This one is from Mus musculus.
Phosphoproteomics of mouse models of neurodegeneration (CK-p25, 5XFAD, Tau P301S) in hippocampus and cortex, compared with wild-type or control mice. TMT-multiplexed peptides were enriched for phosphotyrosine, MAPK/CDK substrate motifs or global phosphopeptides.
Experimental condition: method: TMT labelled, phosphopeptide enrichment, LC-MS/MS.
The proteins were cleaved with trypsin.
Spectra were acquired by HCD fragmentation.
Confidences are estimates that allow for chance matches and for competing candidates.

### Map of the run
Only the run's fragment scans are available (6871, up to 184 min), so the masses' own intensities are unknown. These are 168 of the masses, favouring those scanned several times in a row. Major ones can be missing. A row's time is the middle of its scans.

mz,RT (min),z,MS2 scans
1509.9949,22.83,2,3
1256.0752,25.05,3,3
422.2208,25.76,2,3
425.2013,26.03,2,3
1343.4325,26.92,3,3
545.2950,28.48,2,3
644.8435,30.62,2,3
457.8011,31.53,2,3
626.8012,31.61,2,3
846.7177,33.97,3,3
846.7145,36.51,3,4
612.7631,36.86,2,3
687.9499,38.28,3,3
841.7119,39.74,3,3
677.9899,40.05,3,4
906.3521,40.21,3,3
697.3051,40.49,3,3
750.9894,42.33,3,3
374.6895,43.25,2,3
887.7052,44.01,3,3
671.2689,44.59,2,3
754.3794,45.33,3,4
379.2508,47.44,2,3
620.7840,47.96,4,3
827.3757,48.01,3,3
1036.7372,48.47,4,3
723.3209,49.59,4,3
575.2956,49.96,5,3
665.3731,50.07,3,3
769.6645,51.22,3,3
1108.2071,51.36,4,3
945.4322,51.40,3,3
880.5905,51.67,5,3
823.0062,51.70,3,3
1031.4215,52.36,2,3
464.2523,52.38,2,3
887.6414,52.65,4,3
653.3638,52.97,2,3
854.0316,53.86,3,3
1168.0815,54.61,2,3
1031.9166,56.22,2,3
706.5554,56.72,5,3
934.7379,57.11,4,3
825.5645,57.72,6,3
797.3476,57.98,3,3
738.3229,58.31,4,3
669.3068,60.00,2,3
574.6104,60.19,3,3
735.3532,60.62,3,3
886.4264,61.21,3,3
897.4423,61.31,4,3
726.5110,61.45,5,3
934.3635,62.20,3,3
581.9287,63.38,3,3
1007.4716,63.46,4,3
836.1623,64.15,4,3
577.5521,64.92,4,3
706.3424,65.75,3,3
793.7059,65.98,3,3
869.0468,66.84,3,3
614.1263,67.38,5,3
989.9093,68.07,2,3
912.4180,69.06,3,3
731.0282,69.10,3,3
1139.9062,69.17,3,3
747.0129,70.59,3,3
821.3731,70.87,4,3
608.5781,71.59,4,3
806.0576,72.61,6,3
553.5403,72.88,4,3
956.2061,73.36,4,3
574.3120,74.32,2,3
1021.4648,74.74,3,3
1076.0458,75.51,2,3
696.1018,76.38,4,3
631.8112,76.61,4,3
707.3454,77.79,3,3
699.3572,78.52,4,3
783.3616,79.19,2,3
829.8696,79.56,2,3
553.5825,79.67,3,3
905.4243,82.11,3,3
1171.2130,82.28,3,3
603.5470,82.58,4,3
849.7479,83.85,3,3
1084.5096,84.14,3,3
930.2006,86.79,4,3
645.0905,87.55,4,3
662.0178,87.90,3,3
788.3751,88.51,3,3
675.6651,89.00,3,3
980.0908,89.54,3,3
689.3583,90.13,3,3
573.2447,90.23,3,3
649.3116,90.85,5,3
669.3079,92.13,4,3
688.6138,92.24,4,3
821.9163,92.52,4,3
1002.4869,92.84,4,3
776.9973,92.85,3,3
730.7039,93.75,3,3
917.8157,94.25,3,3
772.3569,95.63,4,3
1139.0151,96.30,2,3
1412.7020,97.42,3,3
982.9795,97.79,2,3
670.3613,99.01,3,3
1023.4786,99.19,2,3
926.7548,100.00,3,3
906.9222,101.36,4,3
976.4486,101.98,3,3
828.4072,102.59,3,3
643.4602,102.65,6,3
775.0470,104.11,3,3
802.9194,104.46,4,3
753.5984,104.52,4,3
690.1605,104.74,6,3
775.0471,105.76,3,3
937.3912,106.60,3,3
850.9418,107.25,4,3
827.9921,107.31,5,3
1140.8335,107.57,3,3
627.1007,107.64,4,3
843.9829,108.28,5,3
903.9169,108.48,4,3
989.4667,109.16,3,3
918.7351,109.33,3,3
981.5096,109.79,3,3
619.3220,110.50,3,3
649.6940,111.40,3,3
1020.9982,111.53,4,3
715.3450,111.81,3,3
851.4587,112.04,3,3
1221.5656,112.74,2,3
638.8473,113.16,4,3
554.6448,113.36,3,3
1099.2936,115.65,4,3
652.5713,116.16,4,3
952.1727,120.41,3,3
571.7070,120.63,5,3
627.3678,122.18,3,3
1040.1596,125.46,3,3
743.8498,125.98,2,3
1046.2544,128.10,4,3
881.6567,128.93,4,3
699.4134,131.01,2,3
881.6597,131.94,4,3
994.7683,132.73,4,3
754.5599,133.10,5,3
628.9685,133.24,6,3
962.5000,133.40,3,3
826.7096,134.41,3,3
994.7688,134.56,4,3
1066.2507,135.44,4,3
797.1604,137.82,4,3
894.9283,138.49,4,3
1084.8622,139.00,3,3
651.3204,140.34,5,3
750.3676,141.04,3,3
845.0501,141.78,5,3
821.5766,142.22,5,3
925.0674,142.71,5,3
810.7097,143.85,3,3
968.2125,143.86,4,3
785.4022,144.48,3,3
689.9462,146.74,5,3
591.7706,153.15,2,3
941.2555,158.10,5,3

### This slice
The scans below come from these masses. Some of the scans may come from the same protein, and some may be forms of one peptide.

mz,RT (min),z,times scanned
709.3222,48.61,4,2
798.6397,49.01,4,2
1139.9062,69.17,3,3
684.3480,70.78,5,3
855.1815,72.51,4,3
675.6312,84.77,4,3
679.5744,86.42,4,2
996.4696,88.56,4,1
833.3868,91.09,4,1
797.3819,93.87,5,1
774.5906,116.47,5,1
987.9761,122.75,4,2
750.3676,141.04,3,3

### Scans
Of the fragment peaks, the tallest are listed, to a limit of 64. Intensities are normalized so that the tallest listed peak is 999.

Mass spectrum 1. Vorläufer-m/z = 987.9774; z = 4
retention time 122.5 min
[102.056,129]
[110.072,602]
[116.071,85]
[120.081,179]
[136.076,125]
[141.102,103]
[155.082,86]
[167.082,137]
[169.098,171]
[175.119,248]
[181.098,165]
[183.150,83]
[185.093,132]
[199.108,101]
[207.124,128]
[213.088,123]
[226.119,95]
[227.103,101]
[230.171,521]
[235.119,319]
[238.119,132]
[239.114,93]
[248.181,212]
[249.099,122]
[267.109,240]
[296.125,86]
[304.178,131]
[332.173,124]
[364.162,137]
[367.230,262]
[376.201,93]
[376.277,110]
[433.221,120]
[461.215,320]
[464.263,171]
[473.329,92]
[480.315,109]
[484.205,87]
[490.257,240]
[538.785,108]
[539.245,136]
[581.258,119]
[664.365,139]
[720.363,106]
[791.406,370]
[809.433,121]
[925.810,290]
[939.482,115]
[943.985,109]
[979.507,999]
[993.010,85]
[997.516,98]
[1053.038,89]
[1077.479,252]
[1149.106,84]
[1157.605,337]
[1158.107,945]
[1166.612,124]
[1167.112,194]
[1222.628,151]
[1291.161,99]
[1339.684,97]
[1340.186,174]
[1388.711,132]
Labelled peaks:
175.119: y1 +R
464.263: y4 +AFA
791.406: y7 +PTE
367.230: b1 +(tmt)-H
480.315: b2 +L
1077.479: b7
539.245: b7^2
376.201: y3-17
1157.605: y21-98^2
664.365: b4-98
979.507: b7-98
490.257: b7-98^2
538.785: b8-98^2
720.363: b11-98^2
226.119: int. AGP
332.173: int. PPH
364.162: int. PHE
461.215: int. PPHE
102.056: immonium E
110.072: immonium H
120.081: immonium F
136.076: immonium Y
230.171: tag ion
First choice: (tmt)-HLS(ph)DSLDPPHEPLFAGPDRNPYLLS(ph)PTEAFAR (confidence 0.60); (tmt)-HLSDS(ph)LDPPHEPLFAGPDRNPYLLS(ph)PTEAFAR (confidence 0.30)
The fragments leave the site open.

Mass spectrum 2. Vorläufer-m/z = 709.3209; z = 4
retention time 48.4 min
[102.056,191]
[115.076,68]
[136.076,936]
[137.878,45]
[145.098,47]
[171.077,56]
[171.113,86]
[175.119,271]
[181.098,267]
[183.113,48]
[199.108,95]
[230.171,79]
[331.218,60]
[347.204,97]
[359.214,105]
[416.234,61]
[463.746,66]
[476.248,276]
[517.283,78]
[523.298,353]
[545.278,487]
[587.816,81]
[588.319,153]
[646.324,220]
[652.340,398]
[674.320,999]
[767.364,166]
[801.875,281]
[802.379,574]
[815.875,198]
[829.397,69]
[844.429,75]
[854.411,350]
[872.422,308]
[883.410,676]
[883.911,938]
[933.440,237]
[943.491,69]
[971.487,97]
Labelled peaks:
175.119: y1 +R
347.204: y3 +TA
476.248: y4 +E
523.298: y7^2 +PK(tmt)D
587.816: y8^2 +E
652.340: y9^2 +E
767.364: y11^2 +DD
359.214: b1 +(tmt)-E
416.234: b2 +G
545.278: b3 +E
674.320: b4 +E
872.422: b6 +PT
971.487: b7 +V
801.875: y12-98^2
883.410: y13-98^2
854.411: b6-18
331.218: a1
517.283: a3
646.324: a4
844.429: a6
943.491: a7
171.113: int. PT-28
181.098: int. PT-18
199.108: int. PT
102.056: immonium E
136.076: immonium Y
230.171: tag ion
883.911: y13-98^2+i
First choice: (tmt)-EGEEPTVYS(ph)DDEEPK(tmt)DETAR (confidence 0.99)

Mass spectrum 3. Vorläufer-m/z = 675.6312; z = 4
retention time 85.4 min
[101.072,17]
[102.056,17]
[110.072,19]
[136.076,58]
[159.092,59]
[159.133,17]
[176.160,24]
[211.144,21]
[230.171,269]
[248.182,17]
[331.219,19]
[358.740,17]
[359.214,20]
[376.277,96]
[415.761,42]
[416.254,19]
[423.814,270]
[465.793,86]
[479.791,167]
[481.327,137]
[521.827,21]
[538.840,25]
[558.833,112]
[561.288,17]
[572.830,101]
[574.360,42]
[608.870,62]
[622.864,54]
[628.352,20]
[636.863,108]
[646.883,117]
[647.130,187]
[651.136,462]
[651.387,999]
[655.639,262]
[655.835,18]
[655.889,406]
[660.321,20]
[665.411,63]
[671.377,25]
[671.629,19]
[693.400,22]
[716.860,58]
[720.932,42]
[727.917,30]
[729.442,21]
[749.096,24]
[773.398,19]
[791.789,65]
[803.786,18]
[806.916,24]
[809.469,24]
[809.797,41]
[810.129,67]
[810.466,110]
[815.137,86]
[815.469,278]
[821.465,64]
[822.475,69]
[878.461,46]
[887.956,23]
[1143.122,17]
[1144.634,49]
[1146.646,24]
Labelled peaks:
376.277: y1 +K(tmt)
423.814: y3^2 +LK(tmt)
481.327: y4^2 +D
538.840: y5^2 +D
574.360: y6^2 +A
359.214: b1 +(tmt)-E
358.740: b2^2 +K(tmt)
415.761: b3^2 +N
479.791: b4^2 +Q
572.830: b5^2 +W
636.863: b6^2 +Q
693.400: b7^2 +L
608.870: y7-98^2
665.411: y8-98^2
729.442: y9-98^2
822.475: y10-98^2
628.352: b6-17^2
727.917: b8-98^2
878.461: b11-98^2
331.219: a1
651.136: p-98^4
671.377: p-17^4
101.072: immonium Q
102.056: immonium E
159.092: immonium W
230.171: tag ion
651.387: p-98^4+i
671.629: p-17^4+i
First choice: (tmt)-EK(tmt)NQWQLS(ph)ADDLK(tmt)K(tmt) (confidence 0.99)

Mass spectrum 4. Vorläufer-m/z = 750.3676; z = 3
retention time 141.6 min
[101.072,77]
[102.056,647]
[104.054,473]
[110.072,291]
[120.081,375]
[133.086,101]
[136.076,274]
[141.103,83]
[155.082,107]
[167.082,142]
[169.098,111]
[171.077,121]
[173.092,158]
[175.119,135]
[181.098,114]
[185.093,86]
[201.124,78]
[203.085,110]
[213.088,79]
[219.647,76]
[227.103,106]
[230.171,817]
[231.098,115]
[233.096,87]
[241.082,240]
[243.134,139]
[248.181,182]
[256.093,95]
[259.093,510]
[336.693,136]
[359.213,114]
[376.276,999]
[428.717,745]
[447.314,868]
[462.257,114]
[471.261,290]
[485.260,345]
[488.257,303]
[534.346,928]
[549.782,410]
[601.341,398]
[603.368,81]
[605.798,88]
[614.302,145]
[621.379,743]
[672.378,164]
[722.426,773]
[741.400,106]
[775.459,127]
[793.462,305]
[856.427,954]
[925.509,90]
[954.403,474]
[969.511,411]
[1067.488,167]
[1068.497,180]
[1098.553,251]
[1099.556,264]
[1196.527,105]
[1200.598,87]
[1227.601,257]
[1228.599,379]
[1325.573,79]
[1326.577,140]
Labelled peaks:
376.276: y1 +K(tmt)
447.314: y2 +A
534.346: y3 +S
621.379: y4 +S
722.426: y5 +T
793.462: y6 +A
359.213: b1 +(tmt)-E
488.257: b2 +E
601.341: b3 +L
672.378: b4 +A
954.403: b6 +S(ph)D
1067.488: b7 +L
1196.527: b8 +E
1325.573: b9 +E
603.368: y4-18
775.459: y6-18
741.400: b5-98
856.427: b6-98
969.511: b7-98
1098.553: b8-98
1227.601: b9-98
155.082: int. AT-18
173.092: int. AT
203.085: int. MA
231.098: int. EE-28
241.082: int. EE-18
243.134: int. EL
259.093: int. EE
102.056: immonium E
104.054: immonium M
230.171: tag ion
1068.497: b7+i
1099.556: b8-98+i
1228.599: b9-98+i
First choice: (tmt)-EELAS(ph)DLEEMATSSAK(tmt) (confidence 0.99)

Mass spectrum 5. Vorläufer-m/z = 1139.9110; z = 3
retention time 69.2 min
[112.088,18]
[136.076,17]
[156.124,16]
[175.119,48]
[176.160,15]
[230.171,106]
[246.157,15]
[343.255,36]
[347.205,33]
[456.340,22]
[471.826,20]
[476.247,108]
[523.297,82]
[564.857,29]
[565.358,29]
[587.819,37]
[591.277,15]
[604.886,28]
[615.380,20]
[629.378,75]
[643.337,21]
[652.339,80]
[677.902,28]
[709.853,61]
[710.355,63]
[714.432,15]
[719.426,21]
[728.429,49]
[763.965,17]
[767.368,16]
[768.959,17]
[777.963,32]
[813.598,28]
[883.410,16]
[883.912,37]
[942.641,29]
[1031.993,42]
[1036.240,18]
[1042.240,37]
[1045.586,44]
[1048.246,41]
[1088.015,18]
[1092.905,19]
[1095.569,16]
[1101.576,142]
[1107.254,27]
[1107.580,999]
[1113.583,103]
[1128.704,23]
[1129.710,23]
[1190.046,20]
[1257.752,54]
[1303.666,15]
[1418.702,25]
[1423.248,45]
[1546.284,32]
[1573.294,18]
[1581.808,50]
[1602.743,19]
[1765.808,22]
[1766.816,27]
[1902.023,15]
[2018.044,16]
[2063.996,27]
Relative to scan 2, this peptide measures about 583.46 Da heavier. The peaks in common include that scan's y1, y3, y4, y7^2, y8^2, y9^2 and y11^2. Shifted by that mass: that scan's b4 to 1257.752 (b7 here).
Labelled peaks:
175.119: y1 +R
246.157: y2 +A
347.205: y3 +T
476.247: y4 +E
591.277: y5 +D
1045.586: y7 +PK(tmt)
523.297: y7^2
587.819: y8^2 +E
1303.666: y9 +E
652.339: y9^2
1418.702: y10 +D
709.853: y10^2
767.368: y11^2 +D
343.255: b1 +(tmt)-L
456.340: b2 +L
813.598: b3 +K(tmt)
942.641: b4 +E
471.826: b4^2
1128.704: b6 +GE
564.857: b6^2
1257.752: b7 +E
629.378: b7^2
677.902: b8^2 +P
728.429: b9^2 +T
777.963: b10^2 +V
643.337: y9-18^2
1602.743: y12-98
1765.808: y13-98
883.410: y13-98^2
1031.993: y16-98^2
719.426: b9-18^2
768.959: b10-18^2
1902.023: b13-98
1107.254: p-98^3
112.088: immonium R-17
136.076: immonium Y
230.171: tag ion
565.358: b6^2+i
710.355: y10^2+i
1129.710: b6+i
1766.816: y13-98+i
First choice: (tmt)-LLK(tmt)EGEEPTVYS(ph)DDEEPK(tmt)DETAR (confidence 0.99)

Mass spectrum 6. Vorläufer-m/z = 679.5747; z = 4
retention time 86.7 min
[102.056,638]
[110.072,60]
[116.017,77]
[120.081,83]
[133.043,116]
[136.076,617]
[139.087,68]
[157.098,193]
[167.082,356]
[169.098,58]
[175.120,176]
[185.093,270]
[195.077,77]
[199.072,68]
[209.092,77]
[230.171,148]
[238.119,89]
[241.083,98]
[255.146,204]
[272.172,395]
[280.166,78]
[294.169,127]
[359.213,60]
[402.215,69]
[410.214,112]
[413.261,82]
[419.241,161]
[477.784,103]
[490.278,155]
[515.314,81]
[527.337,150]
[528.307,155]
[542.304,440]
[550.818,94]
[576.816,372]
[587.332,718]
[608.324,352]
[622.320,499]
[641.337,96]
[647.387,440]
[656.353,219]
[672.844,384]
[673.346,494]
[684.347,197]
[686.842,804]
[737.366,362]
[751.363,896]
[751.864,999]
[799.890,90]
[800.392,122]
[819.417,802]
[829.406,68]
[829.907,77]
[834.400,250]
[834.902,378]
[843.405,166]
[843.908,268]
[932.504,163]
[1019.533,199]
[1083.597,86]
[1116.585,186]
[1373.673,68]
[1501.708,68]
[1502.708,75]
Labelled peaks:
175.120: y1 +R
272.172: y2 +P
419.241: y3 +F
490.278: y4 +A
587.332: y5 +P
294.169: y5^2
359.213: b1 +(tmt)-E
515.314: b2 +R
477.784: b6^2
1083.597: b7 +E
542.304: b7^2
622.320: b8^2 +C(cam)
686.842: b9^2 +E
1501.708: b10 +E
751.363: b10^2
799.890: b11^2 +P
843.405: b12^2 +S
255.146: y2-17
402.215: y3-17
656.353: y6-98
819.417: y7-98
410.214: y7-98^2
932.504: y8-98
1019.533: y9-98
1116.585: y10-98
834.400: b12-18^2
157.098: int. PS-28
167.082: int. PS-18
169.098: int. PA
185.093: int. PS
102.056: immonium E
120.081: immonium F
133.043: immonium C(cam)
136.076: immonium Y
230.171: tag ion
751.864: b10^2+i
800.392: b11^2+i
834.902: b12-18^2+i
843.908: b12^2+i
1502.708: b10+i
First choice: (tmt)-ERPQLTEC(cam)EEPSIYS(ph)PAFPR (confidence 0.99)

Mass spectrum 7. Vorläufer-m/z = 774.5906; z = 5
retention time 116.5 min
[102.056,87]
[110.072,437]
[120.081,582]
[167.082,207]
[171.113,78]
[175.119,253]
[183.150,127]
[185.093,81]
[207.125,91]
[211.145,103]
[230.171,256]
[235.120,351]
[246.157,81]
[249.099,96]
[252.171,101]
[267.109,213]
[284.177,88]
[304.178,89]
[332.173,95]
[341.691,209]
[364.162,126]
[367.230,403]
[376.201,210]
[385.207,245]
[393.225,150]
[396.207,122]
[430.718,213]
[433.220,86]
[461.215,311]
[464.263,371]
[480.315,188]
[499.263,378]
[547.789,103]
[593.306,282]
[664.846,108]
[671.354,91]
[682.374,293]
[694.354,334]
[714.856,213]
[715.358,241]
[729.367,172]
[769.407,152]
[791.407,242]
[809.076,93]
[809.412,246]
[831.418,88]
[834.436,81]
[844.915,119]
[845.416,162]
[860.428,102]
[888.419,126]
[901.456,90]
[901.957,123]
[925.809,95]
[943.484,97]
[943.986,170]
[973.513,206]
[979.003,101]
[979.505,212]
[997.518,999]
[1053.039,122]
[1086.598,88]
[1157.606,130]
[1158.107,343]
Labelled peaks:
175.119: y1 +R
246.157: y2 +A
393.225: y3 +F
464.263: y4 +A
593.306: y5 +E
694.354: y6 +T
791.407: y7 +P
396.207: y7^2
367.230: b1 +(tmt)-H
480.315: b2 +L
284.177: b3^2 +S
682.374: b4 +D
341.691: b4^2
769.407: b5 +S
385.207: b5^2
997.518: b7 +LD
499.263: b7^2
547.789: b8^2 +P
664.846: b10^2 +PH
729.367: b11^2 +E
834.436: b13^2 +PL
943.484: b15^2 +FA
809.076: b20^3
376.201: y3-17
860.428: y8-98
430.718: y8-98^2
973.513: y9-98
1086.598: y10-98
979.003: y18-98^2
1157.606: y21-98^2
979.505: b7-18
183.150: int. PL-28
207.125: int. PH-28
211.145: int. PL
235.120: int. PH
249.099: int. HE-18
267.109: int. HE
332.173: int. PPH
364.162: int. PHE
461.215: int. PPHE
671.354: int. PPHEPL
102.056: immonium E
110.072: immonium H
120.081: immonium F
230.171: tag ion
809.412: b20^3+i
943.986: b15^2+i
1158.107: y21-98^2+i
First choice: (tmt)-HLSDSLDPPHEPLFAGPDRNPYLLS(ph)PTEAFAR (confidence 0.99)

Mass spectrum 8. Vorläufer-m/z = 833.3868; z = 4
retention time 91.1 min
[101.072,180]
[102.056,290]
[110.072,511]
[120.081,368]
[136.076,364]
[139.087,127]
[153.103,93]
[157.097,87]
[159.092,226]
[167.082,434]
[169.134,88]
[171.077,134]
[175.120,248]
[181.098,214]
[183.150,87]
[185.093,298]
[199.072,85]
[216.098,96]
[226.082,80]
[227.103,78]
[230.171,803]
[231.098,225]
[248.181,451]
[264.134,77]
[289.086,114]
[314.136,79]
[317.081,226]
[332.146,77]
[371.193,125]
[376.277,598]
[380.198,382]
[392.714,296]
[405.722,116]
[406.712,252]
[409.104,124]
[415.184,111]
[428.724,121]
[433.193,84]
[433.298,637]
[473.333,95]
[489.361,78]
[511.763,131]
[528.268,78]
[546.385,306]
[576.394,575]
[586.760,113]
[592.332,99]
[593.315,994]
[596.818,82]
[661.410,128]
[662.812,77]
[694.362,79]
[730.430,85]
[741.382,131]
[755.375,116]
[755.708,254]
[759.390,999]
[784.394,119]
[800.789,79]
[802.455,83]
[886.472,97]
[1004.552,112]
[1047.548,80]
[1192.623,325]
Labelled peaks: no assignments
First choice: none found

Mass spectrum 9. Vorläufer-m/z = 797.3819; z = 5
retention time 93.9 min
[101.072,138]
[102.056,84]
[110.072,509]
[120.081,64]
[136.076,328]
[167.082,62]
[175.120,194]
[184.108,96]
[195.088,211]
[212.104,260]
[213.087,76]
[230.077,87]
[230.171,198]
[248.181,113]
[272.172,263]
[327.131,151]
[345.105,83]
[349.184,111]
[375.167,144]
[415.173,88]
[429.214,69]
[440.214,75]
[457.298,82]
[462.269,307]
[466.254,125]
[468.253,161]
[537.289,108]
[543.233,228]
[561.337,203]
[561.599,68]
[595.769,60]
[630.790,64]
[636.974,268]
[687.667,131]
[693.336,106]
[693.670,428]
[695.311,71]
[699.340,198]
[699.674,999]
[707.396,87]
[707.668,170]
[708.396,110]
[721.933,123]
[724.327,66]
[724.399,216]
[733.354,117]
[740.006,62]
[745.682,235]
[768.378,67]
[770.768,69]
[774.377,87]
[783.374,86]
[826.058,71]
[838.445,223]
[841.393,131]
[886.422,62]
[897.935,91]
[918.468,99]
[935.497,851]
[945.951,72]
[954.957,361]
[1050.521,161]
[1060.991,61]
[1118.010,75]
Labelled peaks:
175.120: y1 +R
349.184: y3 +SS
462.269: y4 +L
561.337: y5 +V
724.399: y6 +Y
838.445: y7 +N
935.497: y8 +P
468.253: y8^2
1050.521: y9 +D
195.088: b2 +HG
415.173: b4 +GY
543.233: b5 +Q
733.354: b11^2
841.393: b13^2 +TD
897.935: b14^2 +L
954.957: b15^2 +N
636.974: b15^3
1060.991: b17^2 +PD
707.668: b17^3
1118.010: b18^2 +N
745.682: b18^3
783.374: b19^3 +L
826.058: b20^3 +Q
918.468: y8-17
945.951: b15-18^2
184.108: int. NP-28
212.104: int. NP
213.087: int. PD
230.077: int. DN
327.131: int. NPD
345.105: int. GGDD
375.167: int. PNY
440.214: int. DLNP
101.072: immonium Q
102.056: immonium E
110.072: immonium H
136.076: immonium Y
230.171: tag ion
First choice: HGGYQPSDEHK(tmt)TDLNPDNLQGGDDLDPNYVLSSR (confidence 0.99)

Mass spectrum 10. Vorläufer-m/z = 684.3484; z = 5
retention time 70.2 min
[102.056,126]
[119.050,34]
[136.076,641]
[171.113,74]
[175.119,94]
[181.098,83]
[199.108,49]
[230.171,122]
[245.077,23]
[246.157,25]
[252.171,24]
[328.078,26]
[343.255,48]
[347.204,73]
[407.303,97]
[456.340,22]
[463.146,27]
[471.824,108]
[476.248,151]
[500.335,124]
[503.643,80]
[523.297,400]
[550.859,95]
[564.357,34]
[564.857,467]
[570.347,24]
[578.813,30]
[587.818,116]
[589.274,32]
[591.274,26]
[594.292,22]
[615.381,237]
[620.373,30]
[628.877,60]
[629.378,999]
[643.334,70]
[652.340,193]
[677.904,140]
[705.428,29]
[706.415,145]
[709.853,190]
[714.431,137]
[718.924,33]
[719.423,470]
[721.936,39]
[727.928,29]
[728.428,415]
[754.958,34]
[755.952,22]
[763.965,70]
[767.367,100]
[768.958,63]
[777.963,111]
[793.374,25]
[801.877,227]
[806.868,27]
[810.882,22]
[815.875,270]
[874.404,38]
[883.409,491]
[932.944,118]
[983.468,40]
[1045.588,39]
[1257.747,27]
The same neutral mass as scan 5, in a different charge state. Shared peaks include scan 5's y4, y5, y7, y7^2, y8^2, y9^2, y10^2 and y11^2.
Labelled peaks:
175.119: y1 +R
246.157: y2 +A
347.204: y3 +T
476.248: y4 +E
591.274: y5 +D
1045.588: y7 +PK(tmt)
523.297: y7^2
587.818: y8^2 +E
652.340: y9^2 +E
709.853: y10^2 +D
767.367: y11^2 +D
343.255: b1 +(tmt)-L
456.340: b2 +L
407.303: b3^2 +K(tmt)
471.824: b4^2 +E
500.335: b5^2 +G
564.857: b6^2 +E
1257.747: b7 +E
629.378: b7^2
677.904: b8^2 +P
728.428: b9^2 +T
777.963: b10^2 +V
578.813: y8-18^2
643.334: y9-18^2
801.877: y12-98^2
883.409: y13-98^2
932.944: y14-98^2
983.468: y15-98^2
620.373: b7-18^2
719.423: b9-18^2
768.958: b10-18^2
171.113: int. PT-28
181.098: int. PT-18
199.108: int. PT
245.077: int. DE
570.347: int. PK(tmt)D
102.056: immonium E
136.076: immonium Y
230.171: tag ion
First choice: (tmt)-LLK(tmt)EGEEPTVYS(ph)DDEEPK(tmt)DETAR (confidence 0.98)

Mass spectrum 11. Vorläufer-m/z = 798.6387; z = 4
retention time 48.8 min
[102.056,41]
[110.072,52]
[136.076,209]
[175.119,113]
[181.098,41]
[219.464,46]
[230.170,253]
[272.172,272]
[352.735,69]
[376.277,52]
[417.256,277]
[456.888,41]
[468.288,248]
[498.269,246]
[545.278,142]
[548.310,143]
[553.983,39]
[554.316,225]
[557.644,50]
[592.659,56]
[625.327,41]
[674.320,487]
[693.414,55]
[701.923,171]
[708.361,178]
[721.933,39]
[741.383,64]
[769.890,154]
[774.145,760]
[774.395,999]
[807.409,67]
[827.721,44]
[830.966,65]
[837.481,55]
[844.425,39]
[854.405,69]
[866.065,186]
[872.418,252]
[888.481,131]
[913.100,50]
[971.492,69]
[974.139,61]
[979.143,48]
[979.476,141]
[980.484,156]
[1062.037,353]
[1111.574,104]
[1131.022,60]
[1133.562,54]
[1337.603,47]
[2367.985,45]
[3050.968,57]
Against scan 2, this peptide measures about 357.27 Da heavier. Recurring here: scan 2's b3, b4, b6 and b7. Moved by the same mass, divided by the ion's charge: scan 2's y7^2 to 701.923 (y8^2 here), y9^2 to 830.966 (y10^2 here).
Labelled peaks:
376.277: y1 +K(tmt)
352.735: y4^2 +TAR
417.256: y5^2 +E
701.923: y8^2 +PK(tmt)D
468.288: y8^3
830.966: y10^2 +EE
554.316: y10^3
888.481: y11^2 +D
592.659: y11^3
545.278: b3 +(tmt)-EGE
674.320: b4 +E
872.418: b6 +PT
971.492: b7 +V
693.414: y8-17^2
1062.037: y14-98^2
1111.574: y15-98^2
854.405: b6-18
1131.022: b16-98^2
844.425: a6
774.145: p-98^4
102.056: immonium E
136.076: immonium Y
230.170: tag ion
774.395: p-98^4+i
First choice: (tmt)-EGEEPTVYS(ph)DDEEPK(tmt)DETARK(tmt) (confidence 0.98)

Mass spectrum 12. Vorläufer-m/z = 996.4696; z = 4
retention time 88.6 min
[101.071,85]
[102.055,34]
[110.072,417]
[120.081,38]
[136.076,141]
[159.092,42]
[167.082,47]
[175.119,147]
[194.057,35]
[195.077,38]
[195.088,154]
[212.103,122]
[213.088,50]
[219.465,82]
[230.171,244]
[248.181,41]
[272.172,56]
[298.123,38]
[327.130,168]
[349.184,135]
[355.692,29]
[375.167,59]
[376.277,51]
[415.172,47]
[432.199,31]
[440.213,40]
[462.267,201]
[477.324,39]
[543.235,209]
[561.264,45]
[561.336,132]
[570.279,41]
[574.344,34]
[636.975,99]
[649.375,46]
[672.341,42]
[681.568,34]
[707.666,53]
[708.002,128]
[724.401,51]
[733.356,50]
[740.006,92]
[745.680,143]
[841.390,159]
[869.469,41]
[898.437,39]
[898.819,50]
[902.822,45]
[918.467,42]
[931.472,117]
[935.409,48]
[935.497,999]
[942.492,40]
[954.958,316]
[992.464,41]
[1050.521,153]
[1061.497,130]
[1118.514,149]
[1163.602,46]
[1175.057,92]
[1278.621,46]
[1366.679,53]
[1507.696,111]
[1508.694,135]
The same neutral mass as scan 9, at another charge, but 5 min earlier. Shared peaks include that scan's b18^3, y1, y3, y4, y5, y6, y8 and y9.
Labelled peaks:
175.119: y1 +R
349.184: y3 +SS
462.267: y4 +L
561.336: y5 +V
724.401: y6 +Y
935.497: y8 +PN
1050.521: y9 +D
1163.602: y10 +L
1278.621: y11 +D
1507.696: y14 +GGD
195.088: b2 +HG
415.172: b4 +GY
543.235: b5 +Q
733.356: b11^2
841.390: b13^2 +TD
561.264: b13^3
954.958: b15^2 +LN
636.975: b15^3
707.666: b17^3 +PD
745.680: b18^3 +N
918.467: y8-17
212.103: int. NP
213.088: int. PD
327.130: int. NPD
375.167: int. PNY
440.213: int. DLNP
574.344: int. K(tmt)TD
101.071: immonium Q
102.055: immonium E
110.072: immonium H
136.076: immonium Y
230.171: tag ion
708.002: b17^3+i
1508.694: y14+i
First choice: HGGYQPSDEHK(tmt)TDLNPDNLQGGDDLDPNYVLSSR (confidence 0.99)

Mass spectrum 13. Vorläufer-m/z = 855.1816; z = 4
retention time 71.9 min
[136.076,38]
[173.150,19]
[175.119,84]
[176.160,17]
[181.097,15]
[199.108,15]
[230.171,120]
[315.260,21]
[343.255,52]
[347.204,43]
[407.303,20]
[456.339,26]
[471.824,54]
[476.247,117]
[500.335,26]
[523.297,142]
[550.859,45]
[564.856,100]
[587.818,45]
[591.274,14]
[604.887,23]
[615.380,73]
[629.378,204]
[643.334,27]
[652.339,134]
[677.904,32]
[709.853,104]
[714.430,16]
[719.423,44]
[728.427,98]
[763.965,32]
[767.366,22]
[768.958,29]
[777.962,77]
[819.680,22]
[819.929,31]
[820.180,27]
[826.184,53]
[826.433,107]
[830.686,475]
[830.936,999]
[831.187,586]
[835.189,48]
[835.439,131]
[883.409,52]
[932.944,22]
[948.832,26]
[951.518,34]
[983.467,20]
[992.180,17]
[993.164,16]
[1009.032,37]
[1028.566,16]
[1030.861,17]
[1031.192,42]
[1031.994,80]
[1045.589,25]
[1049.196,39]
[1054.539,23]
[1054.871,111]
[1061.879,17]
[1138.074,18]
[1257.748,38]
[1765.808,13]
Same neutral mass as scan 10, at another charge, but 2 min later. Shared peaks include that scan's y4, y5, y7, y7^2, y8^2, y9^2, y10^2 and y11^2.
Labelled peaks:
175.119: y1 +R
347.204: y3 +TA
476.247: y4 +E
591.274: y5 +D
1045.589: y7 +PK(tmt)
523.297: y7^2
587.818: y8^2 +E
652.339: y9^2 +E
709.853: y10^2 +D
767.366: y11^2 +D
343.255: b1 +(tmt)-L
456.339: b2 +L
407.303: b3^2 +K(tmt)
471.824: b4^2 +E
500.335: b5^2 +G
564.856: b6^2 +E
1257.748: b7 +E
629.378: b7^2
677.904: b8^2 +P
728.427: b9^2 +T
777.962: b10^2 +V
1028.566: y7-17
643.334: y9-18^2
1765.808: y13-98
883.409: y13-98^2
932.944: y14-98^2
983.467: y15-98^2
1031.994: y16-98^2
719.423: b9-18^2
768.958: b10-18^2
951.518: b13-98^2
1009.032: b14-98^2
1138.074: b16-98^2
315.260: a1
830.686: p-98^4
181.097: int. PT-18
199.108: int. PT
136.076: immonium Y
230.171: tag ion
830.936: p-98^4+i
831.187: p-98^4+2i
First choice: (tmt)-LLK(tmt)EGEEPTVYS(ph)DDEEPK(tmt)DETAR (confidence 0.99)

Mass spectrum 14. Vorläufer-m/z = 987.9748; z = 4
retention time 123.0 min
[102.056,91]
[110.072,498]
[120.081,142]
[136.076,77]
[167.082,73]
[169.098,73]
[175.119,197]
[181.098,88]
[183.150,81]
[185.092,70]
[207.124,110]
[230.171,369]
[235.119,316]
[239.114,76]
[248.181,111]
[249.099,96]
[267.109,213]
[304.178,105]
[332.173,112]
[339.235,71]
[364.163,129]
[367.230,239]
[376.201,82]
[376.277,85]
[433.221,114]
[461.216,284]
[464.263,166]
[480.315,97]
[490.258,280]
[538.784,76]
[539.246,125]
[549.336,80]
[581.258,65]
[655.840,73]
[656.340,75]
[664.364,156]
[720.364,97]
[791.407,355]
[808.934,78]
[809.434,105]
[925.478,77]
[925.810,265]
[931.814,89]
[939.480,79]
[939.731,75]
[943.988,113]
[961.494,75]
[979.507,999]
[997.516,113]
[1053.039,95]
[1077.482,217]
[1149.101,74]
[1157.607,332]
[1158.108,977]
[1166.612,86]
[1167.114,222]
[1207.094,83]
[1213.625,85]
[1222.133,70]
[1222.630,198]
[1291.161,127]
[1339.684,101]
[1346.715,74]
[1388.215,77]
Against scan 7, this peptide measures about 79.95 Da heavier. The peaks in common include scan 7's b1, b2, y1, y4 and y7. Moved by the same mass, divided by the ion's charge: scan 7's b7 to 1077.482, b7^2 to 539.246.
Labelled peaks:
175.119: y1 +R
464.263: y4 +AFA
791.407: y7 +PTE
367.230: b1 +(tmt)-H
480.315: b2 +L
1077.482: b7
539.246: b7^2
376.201: y3-17
1346.715: y12-98
808.934: y14-98^2
1157.607: y21-98^2
1222.133: y22-98^2
549.336: b3-98
664.364: b4-98
979.507: b7-98
490.258: b7-98^2
538.784: b8-98^2
655.840: b10-98^2
720.364: b11-98^2
339.235: a1
207.124: int. PH-28
235.119: int. PH
239.114: int. HE-28
249.099: int. HE-18
267.109: int. HE
332.173: int. PPH
364.163: int. PHE
461.216: int. PPHE
102.056: immonium E
110.072: immonium H
120.081: immonium F
136.076: immonium Y
230.171: tag ion
656.340: b10-98^2+i
809.434: y14-98^2+i
1222.630: y22-98^2+i
First choice: (tmt)-HLS(ph)DSLDPPHEPLFAGPDRNPYLLS(ph)PTEAFAR (confidence 0.65); (tmt)-HLSDS(ph)LDPPHEPLFAGPDRNPYLLS(ph)PTEAFAR (confidence 0.25)
The fragments leave the site open.

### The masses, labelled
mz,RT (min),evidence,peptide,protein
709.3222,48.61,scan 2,(tmt)-EGEEPTVYS(ph)DDEEPK(tmt)DETAR,Pgrmc1
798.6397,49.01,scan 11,(tmt)-EGEEPTVYS(ph)DDEEPK(tmt)DETARK(tmt),Pgrmc1
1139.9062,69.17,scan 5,(tmt)-LLK(tmt)EGEEPTVYS(ph)DDEEPK(tmt)DETAR,Pgrmc1
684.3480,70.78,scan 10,(tmt)-LLK(tmt)EGEEPTVYS(ph)DDEEPK(tmt)DETAR,Pgrmc1
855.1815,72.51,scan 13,(tmt)-LLK(tmt)EGEEPTVYS(ph)DDEEPK(tmt)DETAR,Pgrmc1
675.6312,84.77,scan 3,(tmt)-EK(tmt)NQWQLS(ph)ADDLK(tmt)K(tmt),Cnp
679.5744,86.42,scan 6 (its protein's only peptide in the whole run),(tmt)-ERPQLTEC(cam)EEPSIYS(ph)PAFPR,Pitpnm1 (rests on one peptide)
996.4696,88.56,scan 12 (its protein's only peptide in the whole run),HGGYQPSDEHK(tmt)TDLNPDNLQGGDDLDPNYVLSSR,Ckb (rests on one peptide)
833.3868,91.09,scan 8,unknown,-
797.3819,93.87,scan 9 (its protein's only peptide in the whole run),HGGYQPSDEHK(tmt)TDLNPDNLQGGDDLDPNYVLSSR,Ckb (rests on one peptide)
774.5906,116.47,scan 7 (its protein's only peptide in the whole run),(tmt)-HLSDSLDPPHEPLFAGPDRNPYLLS(ph)PTEAFAR,Dlgap4 (rests on one peptide)
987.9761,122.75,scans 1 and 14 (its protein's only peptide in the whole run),(tmt)-HLS(ph)DSLDPPHEPLFAGPDRNPYLLS(ph)PTEAFAR (site uncertain),Dlgap4 (rests on one peptide)
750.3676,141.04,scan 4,(tmt)-EELAS(ph)DLEEMATSSAK(tmt),Nop56

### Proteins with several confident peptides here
- Scans 2, 5, 10, 11 and 13: 3 peptides of Membrane-associated progesterone receptor component 1 (Pgrmc1, O55022). These scans cover residues 170-193 of its 195 residues.